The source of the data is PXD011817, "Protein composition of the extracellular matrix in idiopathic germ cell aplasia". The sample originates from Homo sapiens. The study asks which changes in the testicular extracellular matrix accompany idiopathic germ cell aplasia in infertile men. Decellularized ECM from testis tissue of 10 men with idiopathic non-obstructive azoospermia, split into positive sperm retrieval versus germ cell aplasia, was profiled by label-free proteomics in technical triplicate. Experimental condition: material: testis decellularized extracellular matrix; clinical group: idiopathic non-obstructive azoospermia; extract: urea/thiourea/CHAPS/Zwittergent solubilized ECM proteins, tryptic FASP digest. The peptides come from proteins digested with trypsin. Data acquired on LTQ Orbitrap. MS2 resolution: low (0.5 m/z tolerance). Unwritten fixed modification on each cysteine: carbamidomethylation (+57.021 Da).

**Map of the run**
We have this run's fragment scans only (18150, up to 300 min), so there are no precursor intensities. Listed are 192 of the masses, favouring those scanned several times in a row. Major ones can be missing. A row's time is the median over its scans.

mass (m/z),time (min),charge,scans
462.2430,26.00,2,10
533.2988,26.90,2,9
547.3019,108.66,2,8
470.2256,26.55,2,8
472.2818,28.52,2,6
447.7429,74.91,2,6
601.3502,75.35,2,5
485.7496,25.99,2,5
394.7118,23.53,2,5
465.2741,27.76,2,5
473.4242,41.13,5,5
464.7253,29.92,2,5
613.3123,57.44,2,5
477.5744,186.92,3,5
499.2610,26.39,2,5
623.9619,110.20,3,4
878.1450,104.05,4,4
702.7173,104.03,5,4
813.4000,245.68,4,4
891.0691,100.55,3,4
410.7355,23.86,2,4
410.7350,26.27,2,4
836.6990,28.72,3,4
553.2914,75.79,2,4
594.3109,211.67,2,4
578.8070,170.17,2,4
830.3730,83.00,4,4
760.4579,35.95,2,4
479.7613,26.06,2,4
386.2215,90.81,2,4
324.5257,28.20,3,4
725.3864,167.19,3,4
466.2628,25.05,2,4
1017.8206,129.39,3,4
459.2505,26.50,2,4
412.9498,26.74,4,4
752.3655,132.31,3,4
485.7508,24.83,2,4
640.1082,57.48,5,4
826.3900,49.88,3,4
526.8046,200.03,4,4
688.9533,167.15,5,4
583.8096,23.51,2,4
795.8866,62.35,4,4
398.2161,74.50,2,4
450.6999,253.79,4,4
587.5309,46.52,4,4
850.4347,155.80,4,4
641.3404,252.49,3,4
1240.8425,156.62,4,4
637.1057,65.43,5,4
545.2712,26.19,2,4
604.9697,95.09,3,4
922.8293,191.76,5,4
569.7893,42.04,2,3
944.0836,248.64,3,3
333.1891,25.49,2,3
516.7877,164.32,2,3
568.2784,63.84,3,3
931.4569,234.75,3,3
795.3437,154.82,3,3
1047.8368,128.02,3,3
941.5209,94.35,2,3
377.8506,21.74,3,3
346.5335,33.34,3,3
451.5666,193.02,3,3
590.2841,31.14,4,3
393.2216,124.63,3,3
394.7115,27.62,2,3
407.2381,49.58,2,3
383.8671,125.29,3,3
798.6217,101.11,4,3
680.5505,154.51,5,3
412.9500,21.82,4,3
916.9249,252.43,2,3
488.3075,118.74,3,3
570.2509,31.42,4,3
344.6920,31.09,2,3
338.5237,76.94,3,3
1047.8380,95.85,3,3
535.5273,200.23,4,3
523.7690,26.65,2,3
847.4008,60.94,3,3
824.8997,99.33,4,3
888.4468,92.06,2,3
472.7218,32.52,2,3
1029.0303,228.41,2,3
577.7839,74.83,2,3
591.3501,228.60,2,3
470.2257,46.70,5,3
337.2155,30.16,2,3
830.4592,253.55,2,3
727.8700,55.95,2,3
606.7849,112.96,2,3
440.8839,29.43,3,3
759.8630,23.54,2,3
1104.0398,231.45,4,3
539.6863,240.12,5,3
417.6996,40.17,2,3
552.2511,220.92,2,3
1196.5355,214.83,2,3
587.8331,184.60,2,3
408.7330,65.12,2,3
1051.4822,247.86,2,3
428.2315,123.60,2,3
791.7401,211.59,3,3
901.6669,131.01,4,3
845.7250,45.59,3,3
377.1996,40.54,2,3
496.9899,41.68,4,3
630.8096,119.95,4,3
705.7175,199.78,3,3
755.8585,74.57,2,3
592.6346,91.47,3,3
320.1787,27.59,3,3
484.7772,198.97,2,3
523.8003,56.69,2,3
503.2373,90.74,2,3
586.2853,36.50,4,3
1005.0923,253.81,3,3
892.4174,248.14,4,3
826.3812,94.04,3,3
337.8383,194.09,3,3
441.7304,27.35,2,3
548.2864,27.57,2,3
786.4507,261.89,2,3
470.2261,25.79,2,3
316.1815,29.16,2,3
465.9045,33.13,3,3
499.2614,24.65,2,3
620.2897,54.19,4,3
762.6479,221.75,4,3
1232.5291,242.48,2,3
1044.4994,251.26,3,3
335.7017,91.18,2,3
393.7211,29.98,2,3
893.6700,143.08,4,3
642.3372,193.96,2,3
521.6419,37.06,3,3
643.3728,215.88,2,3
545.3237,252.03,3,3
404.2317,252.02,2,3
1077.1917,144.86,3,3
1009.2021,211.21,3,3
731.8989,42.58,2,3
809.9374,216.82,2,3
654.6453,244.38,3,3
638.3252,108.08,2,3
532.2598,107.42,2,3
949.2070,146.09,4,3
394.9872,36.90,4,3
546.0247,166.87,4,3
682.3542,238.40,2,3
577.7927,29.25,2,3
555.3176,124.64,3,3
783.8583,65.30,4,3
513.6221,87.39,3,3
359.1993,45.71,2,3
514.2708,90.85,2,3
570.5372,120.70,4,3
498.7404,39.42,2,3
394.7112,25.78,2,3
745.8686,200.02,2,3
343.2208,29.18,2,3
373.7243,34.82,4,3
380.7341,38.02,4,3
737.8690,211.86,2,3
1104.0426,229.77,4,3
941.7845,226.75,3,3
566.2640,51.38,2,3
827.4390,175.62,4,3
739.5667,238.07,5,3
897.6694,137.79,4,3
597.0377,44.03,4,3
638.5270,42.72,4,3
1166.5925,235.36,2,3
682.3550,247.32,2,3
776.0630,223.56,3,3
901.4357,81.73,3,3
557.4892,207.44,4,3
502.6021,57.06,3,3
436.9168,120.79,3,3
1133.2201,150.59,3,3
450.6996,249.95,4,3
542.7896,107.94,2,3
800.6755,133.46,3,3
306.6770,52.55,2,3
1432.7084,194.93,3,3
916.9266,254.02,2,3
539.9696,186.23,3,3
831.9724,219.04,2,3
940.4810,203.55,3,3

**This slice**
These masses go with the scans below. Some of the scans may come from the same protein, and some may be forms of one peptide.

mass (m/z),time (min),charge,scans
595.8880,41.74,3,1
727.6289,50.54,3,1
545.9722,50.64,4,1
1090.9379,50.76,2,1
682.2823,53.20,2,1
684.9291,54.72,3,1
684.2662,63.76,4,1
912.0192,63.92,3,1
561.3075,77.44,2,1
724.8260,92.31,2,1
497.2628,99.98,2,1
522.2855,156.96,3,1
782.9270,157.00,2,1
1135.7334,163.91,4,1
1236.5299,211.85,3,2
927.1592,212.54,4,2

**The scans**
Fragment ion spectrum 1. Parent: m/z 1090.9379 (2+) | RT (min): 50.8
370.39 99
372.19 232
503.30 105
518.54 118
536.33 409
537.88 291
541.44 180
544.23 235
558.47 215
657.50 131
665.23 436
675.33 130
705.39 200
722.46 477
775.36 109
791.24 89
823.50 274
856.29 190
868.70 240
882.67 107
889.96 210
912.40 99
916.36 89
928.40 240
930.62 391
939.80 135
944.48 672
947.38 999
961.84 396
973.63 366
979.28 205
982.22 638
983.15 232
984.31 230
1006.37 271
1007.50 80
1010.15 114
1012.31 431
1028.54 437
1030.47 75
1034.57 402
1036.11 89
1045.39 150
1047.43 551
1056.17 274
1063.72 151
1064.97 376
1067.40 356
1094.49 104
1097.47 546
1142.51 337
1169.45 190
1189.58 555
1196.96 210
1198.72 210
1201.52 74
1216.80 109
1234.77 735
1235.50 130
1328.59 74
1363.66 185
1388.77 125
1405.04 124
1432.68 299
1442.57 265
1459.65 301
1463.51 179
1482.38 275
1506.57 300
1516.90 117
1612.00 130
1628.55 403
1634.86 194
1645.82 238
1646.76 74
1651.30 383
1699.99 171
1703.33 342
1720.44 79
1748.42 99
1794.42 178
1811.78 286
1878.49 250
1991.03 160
What each peak is: 370.39 b3; 536.33 y4; 665.23 y5; 705.39 y6-NH3; 722.46 y6; 823.50 b13 2+; 947.38 b7; 1097.47 y9; 1198.72 b9; 1234.77 y10; 1363.66 y11; 1442.57 b11-NH3; 1459.65 b11; 1516.90 b12; 1645.82 b13; 1646.76 b13 M+1; 1811.78 y14
Candidates, best first: {"KLQCQCEHNTCGESCNR": "very strong, 99%"}
From: Laminin subunit alpha-1 (LAMA1, P25391)

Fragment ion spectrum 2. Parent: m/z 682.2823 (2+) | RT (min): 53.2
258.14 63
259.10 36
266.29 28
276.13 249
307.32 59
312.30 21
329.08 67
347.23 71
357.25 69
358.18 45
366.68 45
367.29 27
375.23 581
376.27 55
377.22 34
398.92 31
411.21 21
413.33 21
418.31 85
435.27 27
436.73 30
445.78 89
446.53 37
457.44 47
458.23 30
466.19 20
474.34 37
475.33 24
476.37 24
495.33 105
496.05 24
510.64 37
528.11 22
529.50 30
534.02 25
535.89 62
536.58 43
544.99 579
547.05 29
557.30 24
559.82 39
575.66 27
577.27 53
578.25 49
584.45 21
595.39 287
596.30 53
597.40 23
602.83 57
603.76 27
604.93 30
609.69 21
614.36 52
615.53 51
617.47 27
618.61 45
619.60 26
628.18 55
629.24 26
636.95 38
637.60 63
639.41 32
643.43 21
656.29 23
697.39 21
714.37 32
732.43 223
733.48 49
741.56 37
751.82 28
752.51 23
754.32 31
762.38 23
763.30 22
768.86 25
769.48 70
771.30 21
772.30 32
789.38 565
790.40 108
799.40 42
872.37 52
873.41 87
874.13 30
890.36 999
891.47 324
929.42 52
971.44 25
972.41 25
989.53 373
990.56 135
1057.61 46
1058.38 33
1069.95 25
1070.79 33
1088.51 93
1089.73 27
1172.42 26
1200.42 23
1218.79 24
What each peak is: 258.14 b2-H2O; 276.13 b2; 307.32 y2; 347.23 a3; 357.25 b3-H2O; 375.23 b3; 376.27 b3 M+1; 418.31 y3-NH3; 435.27 y3; 445.78 y7 2+; 474.34 b4; 495.33 y8 2+; 544.99 y9 2+; 557.30 b5-H2O; 595.39 y4; 596.30 y4 M+1; 614.36 b6-H2O; 732.43 y5; 733.48 y5 M+1; 769.48 b7; 789.38 y6; 790.40 y6 M+1; 873.41 y7-NH3; 890.36 y7; 891.47 y7 M+1; 929.42 b8; 989.53 y8; 990.56 y8 M+1; 1057.61 b9; 1088.51 y9
Candidates, best first: {"CDVVTGHCQCK": "very strong, 99%"}
From: Laminin subunit alpha-1 (LAMA1, P25391)

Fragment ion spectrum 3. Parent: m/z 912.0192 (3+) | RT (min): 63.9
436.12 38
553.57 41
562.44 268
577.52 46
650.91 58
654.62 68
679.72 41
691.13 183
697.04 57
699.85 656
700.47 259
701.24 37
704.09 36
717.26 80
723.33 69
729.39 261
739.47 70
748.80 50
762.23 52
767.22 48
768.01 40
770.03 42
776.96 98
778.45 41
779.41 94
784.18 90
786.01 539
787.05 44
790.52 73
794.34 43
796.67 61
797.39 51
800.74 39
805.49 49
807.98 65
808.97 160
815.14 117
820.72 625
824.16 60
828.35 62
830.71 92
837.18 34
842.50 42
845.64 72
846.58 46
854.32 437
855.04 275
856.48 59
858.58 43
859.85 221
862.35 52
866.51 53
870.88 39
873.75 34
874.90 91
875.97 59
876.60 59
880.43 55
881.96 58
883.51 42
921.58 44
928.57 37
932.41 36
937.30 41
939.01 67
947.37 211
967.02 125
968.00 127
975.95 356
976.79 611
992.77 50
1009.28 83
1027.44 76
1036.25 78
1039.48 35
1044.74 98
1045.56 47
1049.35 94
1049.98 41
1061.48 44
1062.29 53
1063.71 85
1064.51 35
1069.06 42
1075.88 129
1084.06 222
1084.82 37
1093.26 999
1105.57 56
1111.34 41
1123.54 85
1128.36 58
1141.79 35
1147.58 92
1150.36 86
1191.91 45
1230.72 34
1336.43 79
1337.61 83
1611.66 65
What each peak is: 436.12 b3; 562.44 y9 2+; 699.85 y11 2+; 729.39 y19 3+; 776.96 y13-H2O 2+; 779.41 y6; 784.18 b6; 786.01 y13 2+; 820.72 y21 3+; 854.32 y14 2+ or b22 3+; 947.37 y16 2+; 967.02 y17-H2O 2+; 975.95 y17 2+; 1009.28 b9-H2O; 1027.44 b9; 1044.74 y18 2+; 1084.06 y19-H2O 2+; 1093.26 y19 2+; 1105.57 y9-H2O; 1123.54 y9; 1150.36 y20 2+; 1336.43 b12; 1337.61 b12 M+1; 1611.66 b14
Candidates, best first: {"CDCNPHGSVHGDCDRTSGQCVCR": "very strong, 99%"}
From: Laminin subunit alpha-1 (LAMA1, P25391)

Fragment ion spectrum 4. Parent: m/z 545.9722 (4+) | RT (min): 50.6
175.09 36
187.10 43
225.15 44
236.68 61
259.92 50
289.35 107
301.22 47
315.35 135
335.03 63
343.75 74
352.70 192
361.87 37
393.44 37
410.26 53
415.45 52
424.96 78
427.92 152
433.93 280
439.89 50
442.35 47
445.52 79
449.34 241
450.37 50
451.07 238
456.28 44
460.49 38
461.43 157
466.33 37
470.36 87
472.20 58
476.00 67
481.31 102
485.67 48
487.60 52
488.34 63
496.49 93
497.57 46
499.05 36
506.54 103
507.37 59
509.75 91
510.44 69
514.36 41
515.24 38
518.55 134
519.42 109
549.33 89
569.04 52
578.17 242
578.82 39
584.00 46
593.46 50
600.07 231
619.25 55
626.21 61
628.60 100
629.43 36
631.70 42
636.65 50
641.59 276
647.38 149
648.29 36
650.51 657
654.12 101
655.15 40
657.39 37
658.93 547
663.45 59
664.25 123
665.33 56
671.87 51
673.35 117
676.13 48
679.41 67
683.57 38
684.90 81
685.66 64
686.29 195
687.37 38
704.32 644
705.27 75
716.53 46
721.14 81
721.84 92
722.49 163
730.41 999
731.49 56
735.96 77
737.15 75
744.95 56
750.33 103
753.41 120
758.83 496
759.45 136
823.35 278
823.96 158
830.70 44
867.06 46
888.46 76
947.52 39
What each peak is: 175.09 y1; 289.35 y2; 449.34 y3; 450.37 y3 M+1; 506.54 b12 3+; 549.33 y9 2+ or b13 3+; 600.07 b9 2+; 647.38 y15 3+ or y5-H2O; 650.51 b10 2+; 704.32 y6-H2O; 730.41 b11 2+; 753.41 y12-H2O 2+; 758.83 b12 2+; 823.35 b13 2+
Candidates, best first: {"KLQCQCEHNTCGESCNR": "strong, 90%"}
From: Laminin subunit alpha-1 (LAMA1, P25391)

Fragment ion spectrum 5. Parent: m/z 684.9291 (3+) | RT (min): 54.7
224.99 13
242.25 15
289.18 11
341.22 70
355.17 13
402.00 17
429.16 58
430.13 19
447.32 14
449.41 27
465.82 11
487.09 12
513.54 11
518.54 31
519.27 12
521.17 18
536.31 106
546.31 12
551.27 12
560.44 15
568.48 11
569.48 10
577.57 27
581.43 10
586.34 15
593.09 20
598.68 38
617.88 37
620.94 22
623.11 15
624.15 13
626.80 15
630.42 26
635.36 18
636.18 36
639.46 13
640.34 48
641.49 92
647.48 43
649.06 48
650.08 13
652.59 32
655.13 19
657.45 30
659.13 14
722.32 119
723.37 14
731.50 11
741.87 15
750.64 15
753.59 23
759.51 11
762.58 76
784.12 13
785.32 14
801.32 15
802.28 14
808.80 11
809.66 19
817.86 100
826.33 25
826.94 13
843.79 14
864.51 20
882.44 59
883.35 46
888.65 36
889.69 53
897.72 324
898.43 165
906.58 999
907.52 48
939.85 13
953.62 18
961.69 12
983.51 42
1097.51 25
Relative to scan 1, this peptide measures about 128.10 Da lighter. The peaks in common include that scan's y4, y6 and y9.
What each peak is: 449.41 y3; 536.31 y4; 617.88 y10 2+; 641.49 y15-H2O 3+; 657.45 b10-H2O 2+; 722.32 y6; 723.37 y6 M+1; 762.58 y12 2+; 826.33 y13 2+; 864.51 y7-H2O; 882.44 y7; 897.72 y14-H2O 2+; 906.58 y14 2+; 983.51 y8; 1097.51 y9
Candidates, best first: {"LQCQCEHNTCGESCNR": "strong, 90%"}
From: Laminin subunit alpha-1 (LAMA1, P25391)

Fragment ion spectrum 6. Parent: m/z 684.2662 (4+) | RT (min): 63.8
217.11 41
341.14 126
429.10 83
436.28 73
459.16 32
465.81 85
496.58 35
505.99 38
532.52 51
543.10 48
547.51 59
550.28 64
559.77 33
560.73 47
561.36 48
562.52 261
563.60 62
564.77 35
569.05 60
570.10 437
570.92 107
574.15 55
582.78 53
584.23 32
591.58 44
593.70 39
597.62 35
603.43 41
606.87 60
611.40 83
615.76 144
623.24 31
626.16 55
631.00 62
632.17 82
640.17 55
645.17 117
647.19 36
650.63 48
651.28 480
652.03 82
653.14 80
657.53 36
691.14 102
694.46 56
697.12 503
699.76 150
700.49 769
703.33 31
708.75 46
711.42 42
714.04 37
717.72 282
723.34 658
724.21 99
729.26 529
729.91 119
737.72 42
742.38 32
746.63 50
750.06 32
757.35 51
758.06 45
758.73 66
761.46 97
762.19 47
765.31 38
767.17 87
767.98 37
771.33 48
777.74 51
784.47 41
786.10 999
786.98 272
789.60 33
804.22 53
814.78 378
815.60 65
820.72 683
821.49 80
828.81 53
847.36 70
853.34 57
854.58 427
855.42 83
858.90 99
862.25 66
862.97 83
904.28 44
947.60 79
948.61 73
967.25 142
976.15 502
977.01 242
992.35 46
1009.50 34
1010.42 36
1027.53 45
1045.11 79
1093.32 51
Same neutral mass as scan 3, at another charge and at about the same time. Shared peaks include that scan's y9 2+, y11 2+, y13 2+, y17 2+, y19 3+ and y21 3+.
What each peak is: 550.28 b4; 562.52 y9 2+; 570.10 y14 3+; 611.40 b11 2+; 632.17 y16 3+; 647.19 b5; 651.28 y17 3+; 697.12 y18 3+; 699.76 y11 2+; 729.26 y19 3+; 767.17 b6-NH3 or y20 3+; 786.10 y13 2+; 820.72 y21 3+; 854.58 y14 2+; 858.90 y22 3+; 976.15 y17 2+
Candidates, best first: {"CDCNPHGSVHGDCDRTSGQCVCR": "very strong, 98%"}
From: Laminin subunit alpha-1 (LAMA1, P25391)

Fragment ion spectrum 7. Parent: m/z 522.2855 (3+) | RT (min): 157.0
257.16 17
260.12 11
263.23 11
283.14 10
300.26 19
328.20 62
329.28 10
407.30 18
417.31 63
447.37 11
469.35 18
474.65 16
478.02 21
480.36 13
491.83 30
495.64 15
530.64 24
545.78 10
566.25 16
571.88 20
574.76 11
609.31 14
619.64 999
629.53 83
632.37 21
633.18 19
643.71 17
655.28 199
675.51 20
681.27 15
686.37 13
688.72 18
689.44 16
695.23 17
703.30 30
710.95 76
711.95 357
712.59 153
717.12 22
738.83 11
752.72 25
What each peak is: 328.20 b4; 417.31 y3; 619.64 y10 2+; 655.28 y11 2+; 711.95 y12 2+
Candidates, best first: {"AANAPRPGNWILER": "strong, 90%"}
From: Laminin subunit alpha-1 (LAMA1, P25391)

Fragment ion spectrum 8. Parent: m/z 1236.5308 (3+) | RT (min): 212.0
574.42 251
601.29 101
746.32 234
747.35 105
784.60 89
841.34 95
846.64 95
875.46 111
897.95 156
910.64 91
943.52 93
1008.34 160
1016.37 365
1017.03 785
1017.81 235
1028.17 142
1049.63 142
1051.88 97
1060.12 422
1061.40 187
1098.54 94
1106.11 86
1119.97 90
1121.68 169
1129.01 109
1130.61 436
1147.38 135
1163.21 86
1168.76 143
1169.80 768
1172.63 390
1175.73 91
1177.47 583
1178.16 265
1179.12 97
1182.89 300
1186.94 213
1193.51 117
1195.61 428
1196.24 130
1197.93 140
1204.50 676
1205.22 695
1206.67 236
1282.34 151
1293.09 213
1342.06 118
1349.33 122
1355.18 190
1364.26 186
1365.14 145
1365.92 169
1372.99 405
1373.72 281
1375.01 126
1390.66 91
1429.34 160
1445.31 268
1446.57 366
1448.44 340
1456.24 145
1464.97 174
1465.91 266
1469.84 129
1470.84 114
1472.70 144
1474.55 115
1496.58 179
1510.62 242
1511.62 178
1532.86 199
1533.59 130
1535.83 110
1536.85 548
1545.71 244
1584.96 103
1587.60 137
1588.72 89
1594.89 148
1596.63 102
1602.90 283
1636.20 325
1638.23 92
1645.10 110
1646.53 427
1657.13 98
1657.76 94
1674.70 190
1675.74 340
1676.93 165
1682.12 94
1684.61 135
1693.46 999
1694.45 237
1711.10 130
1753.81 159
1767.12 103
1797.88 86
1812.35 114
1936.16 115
What each peak is: 574.42 y4; 746.32 y6; 747.35 y6 M+1; 875.46 y7; 1016.37 y18 2+; 1060.12 y19 2+; 1177.47 y21 2+; 1193.51 b12; 1372.99 y24 2+; 1429.34 y25 2+; 1464.97 y26 2+; 1532.86 y13; 1587.60 b15; 1588.72 b15 M+1; 1674.70 b16
Candidates, best first: {"VTGSASDCALCACPHSPPASFSPTCVLEGDHDFR isolated at M+2": "strong, 90%"}
From: Laminin subunit alpha-1 (LAMA1, P25391)

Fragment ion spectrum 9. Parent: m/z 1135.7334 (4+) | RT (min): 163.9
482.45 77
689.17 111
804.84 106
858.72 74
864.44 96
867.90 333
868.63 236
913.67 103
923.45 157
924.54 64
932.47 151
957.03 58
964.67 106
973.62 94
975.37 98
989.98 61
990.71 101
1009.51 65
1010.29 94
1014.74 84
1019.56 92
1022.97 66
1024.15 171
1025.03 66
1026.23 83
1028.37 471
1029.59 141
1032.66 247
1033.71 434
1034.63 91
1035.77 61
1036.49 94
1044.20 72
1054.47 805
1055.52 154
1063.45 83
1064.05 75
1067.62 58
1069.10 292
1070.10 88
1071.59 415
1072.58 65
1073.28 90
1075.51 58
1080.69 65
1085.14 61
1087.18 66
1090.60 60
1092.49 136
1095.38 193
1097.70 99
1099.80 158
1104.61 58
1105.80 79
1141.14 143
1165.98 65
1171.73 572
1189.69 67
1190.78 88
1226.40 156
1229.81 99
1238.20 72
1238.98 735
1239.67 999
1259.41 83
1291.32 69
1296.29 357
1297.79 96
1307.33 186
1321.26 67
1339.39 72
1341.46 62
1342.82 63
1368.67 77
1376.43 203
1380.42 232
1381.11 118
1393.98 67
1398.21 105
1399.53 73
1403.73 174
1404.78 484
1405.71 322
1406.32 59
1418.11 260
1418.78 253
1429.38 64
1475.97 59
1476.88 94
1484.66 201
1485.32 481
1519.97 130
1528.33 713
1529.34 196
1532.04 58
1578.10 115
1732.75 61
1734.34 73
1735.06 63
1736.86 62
What each peak is: 864.44 y24 3+; 867.90 y15 2+; 932.47 y16 2+; 975.37 b16 2+; 1010.29 b8-H2O; 1028.37 b8; 1033.71 y18 2+; 1069.10 y19 2+; 1141.14 y21 2+; 1171.73 y32 3+; 1190.78 y22 2+; 1226.40 b10; 1238.98 y23 2+; 1296.29 y24 2+; 1376.43 y12; 1380.42 y37 3+; 1403.73 b25 2+; 1404.78 y26 2+; 1418.11 y38 3+; 1484.66 y27 2+; 1485.32 b12; 1528.33 y28 2+; 1532.04 b27 2+; 1578.10 y29 2+; 1732.75 b14
Candidates, best first: {"CQLGYKDYPTCVSCGCNPVGSASDEPCTGPCVCKENVEGK": "very strong, 99%"}
From: Laminin subunit alpha-1 (LAMA1, P25391)

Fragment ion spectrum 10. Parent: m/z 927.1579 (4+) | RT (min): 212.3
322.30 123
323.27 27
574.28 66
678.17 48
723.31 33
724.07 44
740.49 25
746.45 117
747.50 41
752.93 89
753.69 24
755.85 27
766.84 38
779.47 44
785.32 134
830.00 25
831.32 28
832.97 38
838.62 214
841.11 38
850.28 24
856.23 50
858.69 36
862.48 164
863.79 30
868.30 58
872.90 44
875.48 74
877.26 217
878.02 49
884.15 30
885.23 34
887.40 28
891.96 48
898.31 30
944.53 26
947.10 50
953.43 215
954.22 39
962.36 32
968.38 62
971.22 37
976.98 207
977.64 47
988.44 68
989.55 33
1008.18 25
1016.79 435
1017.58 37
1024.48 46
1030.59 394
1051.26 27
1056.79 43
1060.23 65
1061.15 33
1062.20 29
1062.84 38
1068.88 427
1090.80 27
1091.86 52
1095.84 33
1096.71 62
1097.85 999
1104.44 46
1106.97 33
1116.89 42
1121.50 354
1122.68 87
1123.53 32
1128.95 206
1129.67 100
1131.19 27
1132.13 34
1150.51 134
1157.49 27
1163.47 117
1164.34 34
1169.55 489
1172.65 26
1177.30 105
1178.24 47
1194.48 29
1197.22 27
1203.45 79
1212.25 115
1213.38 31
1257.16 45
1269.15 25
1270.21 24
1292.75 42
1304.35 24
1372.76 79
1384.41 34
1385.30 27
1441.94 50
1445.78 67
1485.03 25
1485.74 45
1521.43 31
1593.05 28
What each peak is: 322.30 y2; 574.28 y4; 746.45 y6; 747.50 y6 M+1; 752.93 y20 3+; 785.32 y21 3+; 862.48 y23 3+; 875.48 y7; 877.26 b17-H2O 2+; 944.53 b10-H2O; 953.43 y25 3+; 976.98 y26 3+; 988.44 y8; 989.55 y8 M+1; 1016.79 y18 2+; 1030.59 y27 3+; 1060.23 y19 2+; 1068.88 y28 3+; 1097.85 y29 3+; 1121.50 y30 3+; 1128.95 y20 2+ or b32 3+; 1131.19 b22 2+; 1150.51 y31 3+; 1163.47 y32-H2O 3+; 1169.55 y32 3+; 1177.30 y21 2+; 1257.16 y22 2+; 1292.75 y23 2+; 1372.76 y24 2+; 1445.78 y12
Candidates, best first: {"VTGSASDCALCACPHSPPASFSPTCVLEGDHDFR": "very strong, 99%"}
From: Laminin subunit alpha-1 (LAMA1, P25391)

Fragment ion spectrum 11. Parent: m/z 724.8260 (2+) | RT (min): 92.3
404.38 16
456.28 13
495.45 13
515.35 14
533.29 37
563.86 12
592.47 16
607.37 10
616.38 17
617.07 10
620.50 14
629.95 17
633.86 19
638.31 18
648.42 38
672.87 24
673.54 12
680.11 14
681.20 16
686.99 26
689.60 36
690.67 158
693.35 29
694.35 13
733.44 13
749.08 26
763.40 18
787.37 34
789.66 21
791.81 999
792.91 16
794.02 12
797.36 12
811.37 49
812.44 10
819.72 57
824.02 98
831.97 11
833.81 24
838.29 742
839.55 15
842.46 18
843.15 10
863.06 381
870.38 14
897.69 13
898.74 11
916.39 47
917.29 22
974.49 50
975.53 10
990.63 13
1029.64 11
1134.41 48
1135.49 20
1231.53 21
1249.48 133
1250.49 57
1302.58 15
What each peak is: 533.29 y5; 648.42 y6; 689.60 y11 2+; 811.37 y7; 812.44 y7 M+1; 916.39 b7; 917.29 b7 M+1; 974.49 y8; 975.53 y8 M+1; 1134.41 y9; 1135.49 y9 M+1; 1249.48 y10; 1250.49 y10 M+1
Candidates, best first: {"AKDCYYDESVAK": "strong, 90%"}
From: Laminin subunit alpha-1 (LAMA1, P25391)

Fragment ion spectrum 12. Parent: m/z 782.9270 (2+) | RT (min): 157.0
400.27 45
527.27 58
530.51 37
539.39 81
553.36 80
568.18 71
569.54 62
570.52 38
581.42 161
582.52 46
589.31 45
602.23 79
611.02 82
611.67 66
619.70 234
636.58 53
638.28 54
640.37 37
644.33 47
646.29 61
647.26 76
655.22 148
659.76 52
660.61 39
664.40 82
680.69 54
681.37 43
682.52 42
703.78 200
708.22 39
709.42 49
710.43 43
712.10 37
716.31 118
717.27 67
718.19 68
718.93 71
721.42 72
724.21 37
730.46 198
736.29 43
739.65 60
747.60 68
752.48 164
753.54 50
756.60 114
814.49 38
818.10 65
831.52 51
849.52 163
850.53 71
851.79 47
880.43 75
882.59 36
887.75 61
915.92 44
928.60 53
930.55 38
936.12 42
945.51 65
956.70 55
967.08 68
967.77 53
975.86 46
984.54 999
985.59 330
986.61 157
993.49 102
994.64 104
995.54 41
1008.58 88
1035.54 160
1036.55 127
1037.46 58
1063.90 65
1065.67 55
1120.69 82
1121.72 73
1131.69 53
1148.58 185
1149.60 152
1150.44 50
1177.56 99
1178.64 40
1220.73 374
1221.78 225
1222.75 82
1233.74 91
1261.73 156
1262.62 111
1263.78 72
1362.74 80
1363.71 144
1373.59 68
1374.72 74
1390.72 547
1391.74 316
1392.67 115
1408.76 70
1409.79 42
What each peak is: 400.27 y3-NH3; 553.36 a6; 581.42 b6; 582.52 b6 M+1; 619.70 y10 2+; 655.22 y11 2+; 716.31 y5; 717.27 y5 M+1; 831.52 b9-H2O; 849.52 b9; 850.53 b9 M+1; 984.54 y8; 985.59 y8 M+1; 1035.54 b10; 1036.55 b10 M+1; 1131.69 b11-NH3; 1148.58 b11; 1149.60 b11 M+1; 1220.73 y10-NH3; 1221.78 y10-NH3 M+1; 1233.74 a12; 1261.73 b12; 1262.62 b12 M+1; 1362.74 a13; 1390.72 b13; 1391.74 b13 M+1
Candidates, best first: {"AANAPRPGNWILER": "very strong, 99%"}
From: Laminin subunit alpha-1 (LAMA1, P25391)

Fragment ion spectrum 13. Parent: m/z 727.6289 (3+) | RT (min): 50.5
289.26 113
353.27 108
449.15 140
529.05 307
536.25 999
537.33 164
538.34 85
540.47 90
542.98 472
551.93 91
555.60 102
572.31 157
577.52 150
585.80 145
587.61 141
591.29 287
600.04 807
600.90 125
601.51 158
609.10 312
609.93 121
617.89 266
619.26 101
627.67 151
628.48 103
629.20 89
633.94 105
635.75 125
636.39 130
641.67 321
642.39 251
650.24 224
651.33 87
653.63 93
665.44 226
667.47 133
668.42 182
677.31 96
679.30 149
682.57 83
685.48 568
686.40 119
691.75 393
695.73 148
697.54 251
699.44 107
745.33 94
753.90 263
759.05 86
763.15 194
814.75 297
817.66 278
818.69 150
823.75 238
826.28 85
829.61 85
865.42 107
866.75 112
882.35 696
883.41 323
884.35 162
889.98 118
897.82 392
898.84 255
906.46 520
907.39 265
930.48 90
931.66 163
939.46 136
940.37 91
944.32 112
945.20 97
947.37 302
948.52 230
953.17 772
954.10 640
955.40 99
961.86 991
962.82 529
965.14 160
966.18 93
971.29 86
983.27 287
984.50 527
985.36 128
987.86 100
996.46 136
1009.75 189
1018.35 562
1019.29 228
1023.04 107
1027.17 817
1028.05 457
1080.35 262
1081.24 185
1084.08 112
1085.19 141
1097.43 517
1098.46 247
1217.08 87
The same neutral mass as scan 4, in a different charge state and at about the same time. Shared peaks include scan 4's b9 2+, b10 2+, b12 2+, y2 and y3.
What each peak is: 289.26 y2; 353.27 b3-NH3; 449.15 y3; 536.25 y4; 537.33 y4 M+1; 542.98 b8 2+; 600.04 b9 2+; 617.89 y10 2+; 650.24 b10 2+; 682.57 y11 2+; 759.05 b12 2+; 826.28 y13 2+; 882.35 y7; 883.41 y7 M+1; 906.46 y14 2+; 1027.17 y16 2+; 1097.43 y9; 1098.46 y9 M+1
Candidates, best first: {"KLQCQCEHNTCGESCNR": "very strong, 99%"}
From: Laminin subunit alpha-1 (LAMA1, P25391)

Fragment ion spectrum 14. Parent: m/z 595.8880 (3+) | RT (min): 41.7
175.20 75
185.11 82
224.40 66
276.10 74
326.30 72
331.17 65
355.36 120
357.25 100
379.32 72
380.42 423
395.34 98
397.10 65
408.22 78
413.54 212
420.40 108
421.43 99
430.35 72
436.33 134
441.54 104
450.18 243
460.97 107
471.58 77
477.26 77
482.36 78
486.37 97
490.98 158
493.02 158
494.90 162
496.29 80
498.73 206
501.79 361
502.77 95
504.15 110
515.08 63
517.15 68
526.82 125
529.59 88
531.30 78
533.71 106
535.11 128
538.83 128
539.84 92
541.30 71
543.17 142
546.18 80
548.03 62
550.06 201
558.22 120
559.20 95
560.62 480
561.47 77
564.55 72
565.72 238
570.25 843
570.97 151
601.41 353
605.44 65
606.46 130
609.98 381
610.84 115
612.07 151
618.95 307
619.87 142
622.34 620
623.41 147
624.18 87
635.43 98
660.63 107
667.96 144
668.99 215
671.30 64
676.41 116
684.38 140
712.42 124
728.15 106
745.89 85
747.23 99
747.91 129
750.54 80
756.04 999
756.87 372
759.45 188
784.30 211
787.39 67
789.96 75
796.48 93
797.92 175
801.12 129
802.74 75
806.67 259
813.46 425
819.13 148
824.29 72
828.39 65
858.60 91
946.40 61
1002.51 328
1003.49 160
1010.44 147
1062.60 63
Relative to scan 6, the neutral mass is about 948.39 Da lighter. Shared peaks include scan 6's b4. Moved by the same mass, divided by the ion's charge: that scan's y14 2+ to 380.42 (y6 2+ here), y17 2+ to 501.79 (y9 2+ here).
What each peak is: 175.20 y1; 276.10 b2; 380.42 y6 2+; 436.33 b3; 450.18 y3; 501.79 y9 2+; 550.06 b4; 570.25 y10 2+; 609.98 y11-H2O 2+; 618.95 y11 2+; 622.34 y5; 623.41 y5 M+1; 668.99 b12 2+; 756.04 y13 2+; 759.45 y6; 784.30 b6; 806.67 b14 2+; 813.46 y14 2+; 824.29 b7-NH3; 858.60 y7; 1002.51 y9; 1003.49 y9 M+1
Candidates, best first: {"CDCNPHGSVHGDCDR": "very strong, 99%"}
From: Laminin subunit alpha-1 (LAMA1, P25391)

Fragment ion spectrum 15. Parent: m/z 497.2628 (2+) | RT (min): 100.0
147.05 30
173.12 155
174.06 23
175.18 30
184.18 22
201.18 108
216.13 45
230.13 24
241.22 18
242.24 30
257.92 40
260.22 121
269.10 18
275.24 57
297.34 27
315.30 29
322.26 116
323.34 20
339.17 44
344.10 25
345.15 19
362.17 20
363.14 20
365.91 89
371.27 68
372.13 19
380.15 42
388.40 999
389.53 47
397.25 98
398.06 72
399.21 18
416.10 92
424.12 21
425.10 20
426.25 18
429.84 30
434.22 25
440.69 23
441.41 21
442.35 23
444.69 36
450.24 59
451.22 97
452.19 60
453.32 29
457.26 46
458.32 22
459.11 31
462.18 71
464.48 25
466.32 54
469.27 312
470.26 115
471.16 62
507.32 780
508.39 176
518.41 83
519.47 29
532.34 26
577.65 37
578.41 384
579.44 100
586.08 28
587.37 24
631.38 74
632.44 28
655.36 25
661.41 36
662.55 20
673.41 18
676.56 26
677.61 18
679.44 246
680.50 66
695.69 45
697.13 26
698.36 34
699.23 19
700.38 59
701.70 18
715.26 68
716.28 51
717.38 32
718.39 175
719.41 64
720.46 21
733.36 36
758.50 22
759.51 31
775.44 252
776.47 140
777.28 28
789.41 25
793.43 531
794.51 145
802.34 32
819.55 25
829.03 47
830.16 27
What each peak is: 173.12 a2; 175.18 y1; 201.18 b2; 315.30 b3; 322.26 y2; 388.40 y7-H2O 2+; 397.25 y7 2+; 450.24 y3; 469.27 b5-H2O; 507.32 y4; 508.39 y4 M+1; 578.41 y5; 579.44 y5 M+1; 655.36 b7-NH3; 661.41 y6-H2O; 662.55 y6-H2O M+1; 679.44 y6; 680.50 y6 M+1; 775.44 y7-H2O; 776.47 y7-H2O M+1; 793.43 y7; 794.51 y7 M+1; 819.55 b8
Candidates, best first: {"SLNTAGQFR": "very strong, 99%"}
From: Laminin subunit alpha-1 (LAMA1, P25391)

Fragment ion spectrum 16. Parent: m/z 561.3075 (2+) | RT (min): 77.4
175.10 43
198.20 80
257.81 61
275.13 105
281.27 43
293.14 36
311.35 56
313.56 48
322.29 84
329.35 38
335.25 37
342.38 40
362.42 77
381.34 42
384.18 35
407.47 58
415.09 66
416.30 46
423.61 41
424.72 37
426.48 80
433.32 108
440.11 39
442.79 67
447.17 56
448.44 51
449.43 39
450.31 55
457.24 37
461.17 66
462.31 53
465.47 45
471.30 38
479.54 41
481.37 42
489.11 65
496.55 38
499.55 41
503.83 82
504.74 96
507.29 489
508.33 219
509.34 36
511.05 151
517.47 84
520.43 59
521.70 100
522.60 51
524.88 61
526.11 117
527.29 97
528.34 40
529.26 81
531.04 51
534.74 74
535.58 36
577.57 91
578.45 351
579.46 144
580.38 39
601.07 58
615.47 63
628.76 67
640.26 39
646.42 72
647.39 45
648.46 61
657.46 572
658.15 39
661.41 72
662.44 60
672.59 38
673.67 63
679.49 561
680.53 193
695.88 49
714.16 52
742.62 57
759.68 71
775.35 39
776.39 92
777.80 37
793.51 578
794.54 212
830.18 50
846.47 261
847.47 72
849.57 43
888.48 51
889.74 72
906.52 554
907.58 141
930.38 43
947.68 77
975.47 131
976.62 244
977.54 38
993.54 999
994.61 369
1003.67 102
Compared with scan 15, the neutral mass is about 128.09 Da heavier. Shared peaks include that scan's y1, y2, y3, y4, y5, y6 and y7. Shifted by that mass: scan 15's b2 to 329.35 (b3 here), b8 to 947.68 (b9 here).
What each peak is: 175.10 y1; 198.20 b2-H2O; 311.35 b3-H2O; 322.29 y2; 329.35 b3; 433.32 y3-NH3; 450.31 y3; 507.29 y4; 508.33 y4 M+1; 578.45 y5; 579.46 y5 M+1; 615.47 b6; 661.41 y6-H2O; 679.49 y6; 680.53 y6 M+1; 776.39 y7-NH3; 793.51 y7; 794.54 y7 M+1; 906.52 y8; 907.58 y8 M+1; 947.68 b9; 975.47 y9-H2O; 976.62 y9-NH3; 977.54 y9-NH3 M+1; 993.54 y9; 994.61 y9 M+1
Candidates, best first: {"KSLNTAGQFR": "very strong, 99%"}
From: Laminin subunit alpha-1 (LAMA1, P25391)

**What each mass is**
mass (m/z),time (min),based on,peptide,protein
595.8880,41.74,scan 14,CDCNPHGSVHGDCDR,LAMA1
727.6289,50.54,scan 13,KLQCQCEHNTCGESCNR,LAMA1
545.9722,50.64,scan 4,KLQCQCEHNTCGESCNR,LAMA1
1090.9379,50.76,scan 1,KLQCQCEHNTCGESCNR,LAMA1
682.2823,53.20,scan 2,CDVVTGHCQCK,LAMA1
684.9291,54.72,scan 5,LQCQCEHNTCGESCNR,LAMA1
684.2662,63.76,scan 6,CDCNPHGSVHGDCDRTSGQCVCR,LAMA1
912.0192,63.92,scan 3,CDCNPHGSVHGDCDRTSGQCVCR,LAMA1
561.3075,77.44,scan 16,KSLNTAGQFR,LAMA1
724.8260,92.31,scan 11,AKDCYYDESVAK,LAMA1
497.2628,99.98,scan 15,SLNTAGQFR,LAMA1
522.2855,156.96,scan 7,AANAPRPGNWILER,LAMA1
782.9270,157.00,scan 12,AANAPRPGNWILER,LAMA1
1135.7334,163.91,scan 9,CQLGYKDYPTCVSCGCNPVGSASDEPCTGPCVCKENVEGK,LAMA1
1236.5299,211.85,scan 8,VTGSASDCALCACPHSPPASFSPTCVLEGDHDFR isolated at M+2,LAMA1
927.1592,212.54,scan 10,VTGSASDCALCACPHSPPASFSPTCVLEGDHDFR,LAMA1

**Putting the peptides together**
- Scans 1, 2, 3, 4, 5, 6, 7, 8, 9, 10, 11, 12, 13, 14, 15 and 16: 11 peptides of Laminin subunit alpha-1 (LAMA1, P25391). These scans cover residues 126-139, 287-303, 333-344, 347-356, 441-480, 1056-1066, 1442-1475 and 1509-1531 of its 3075 residues.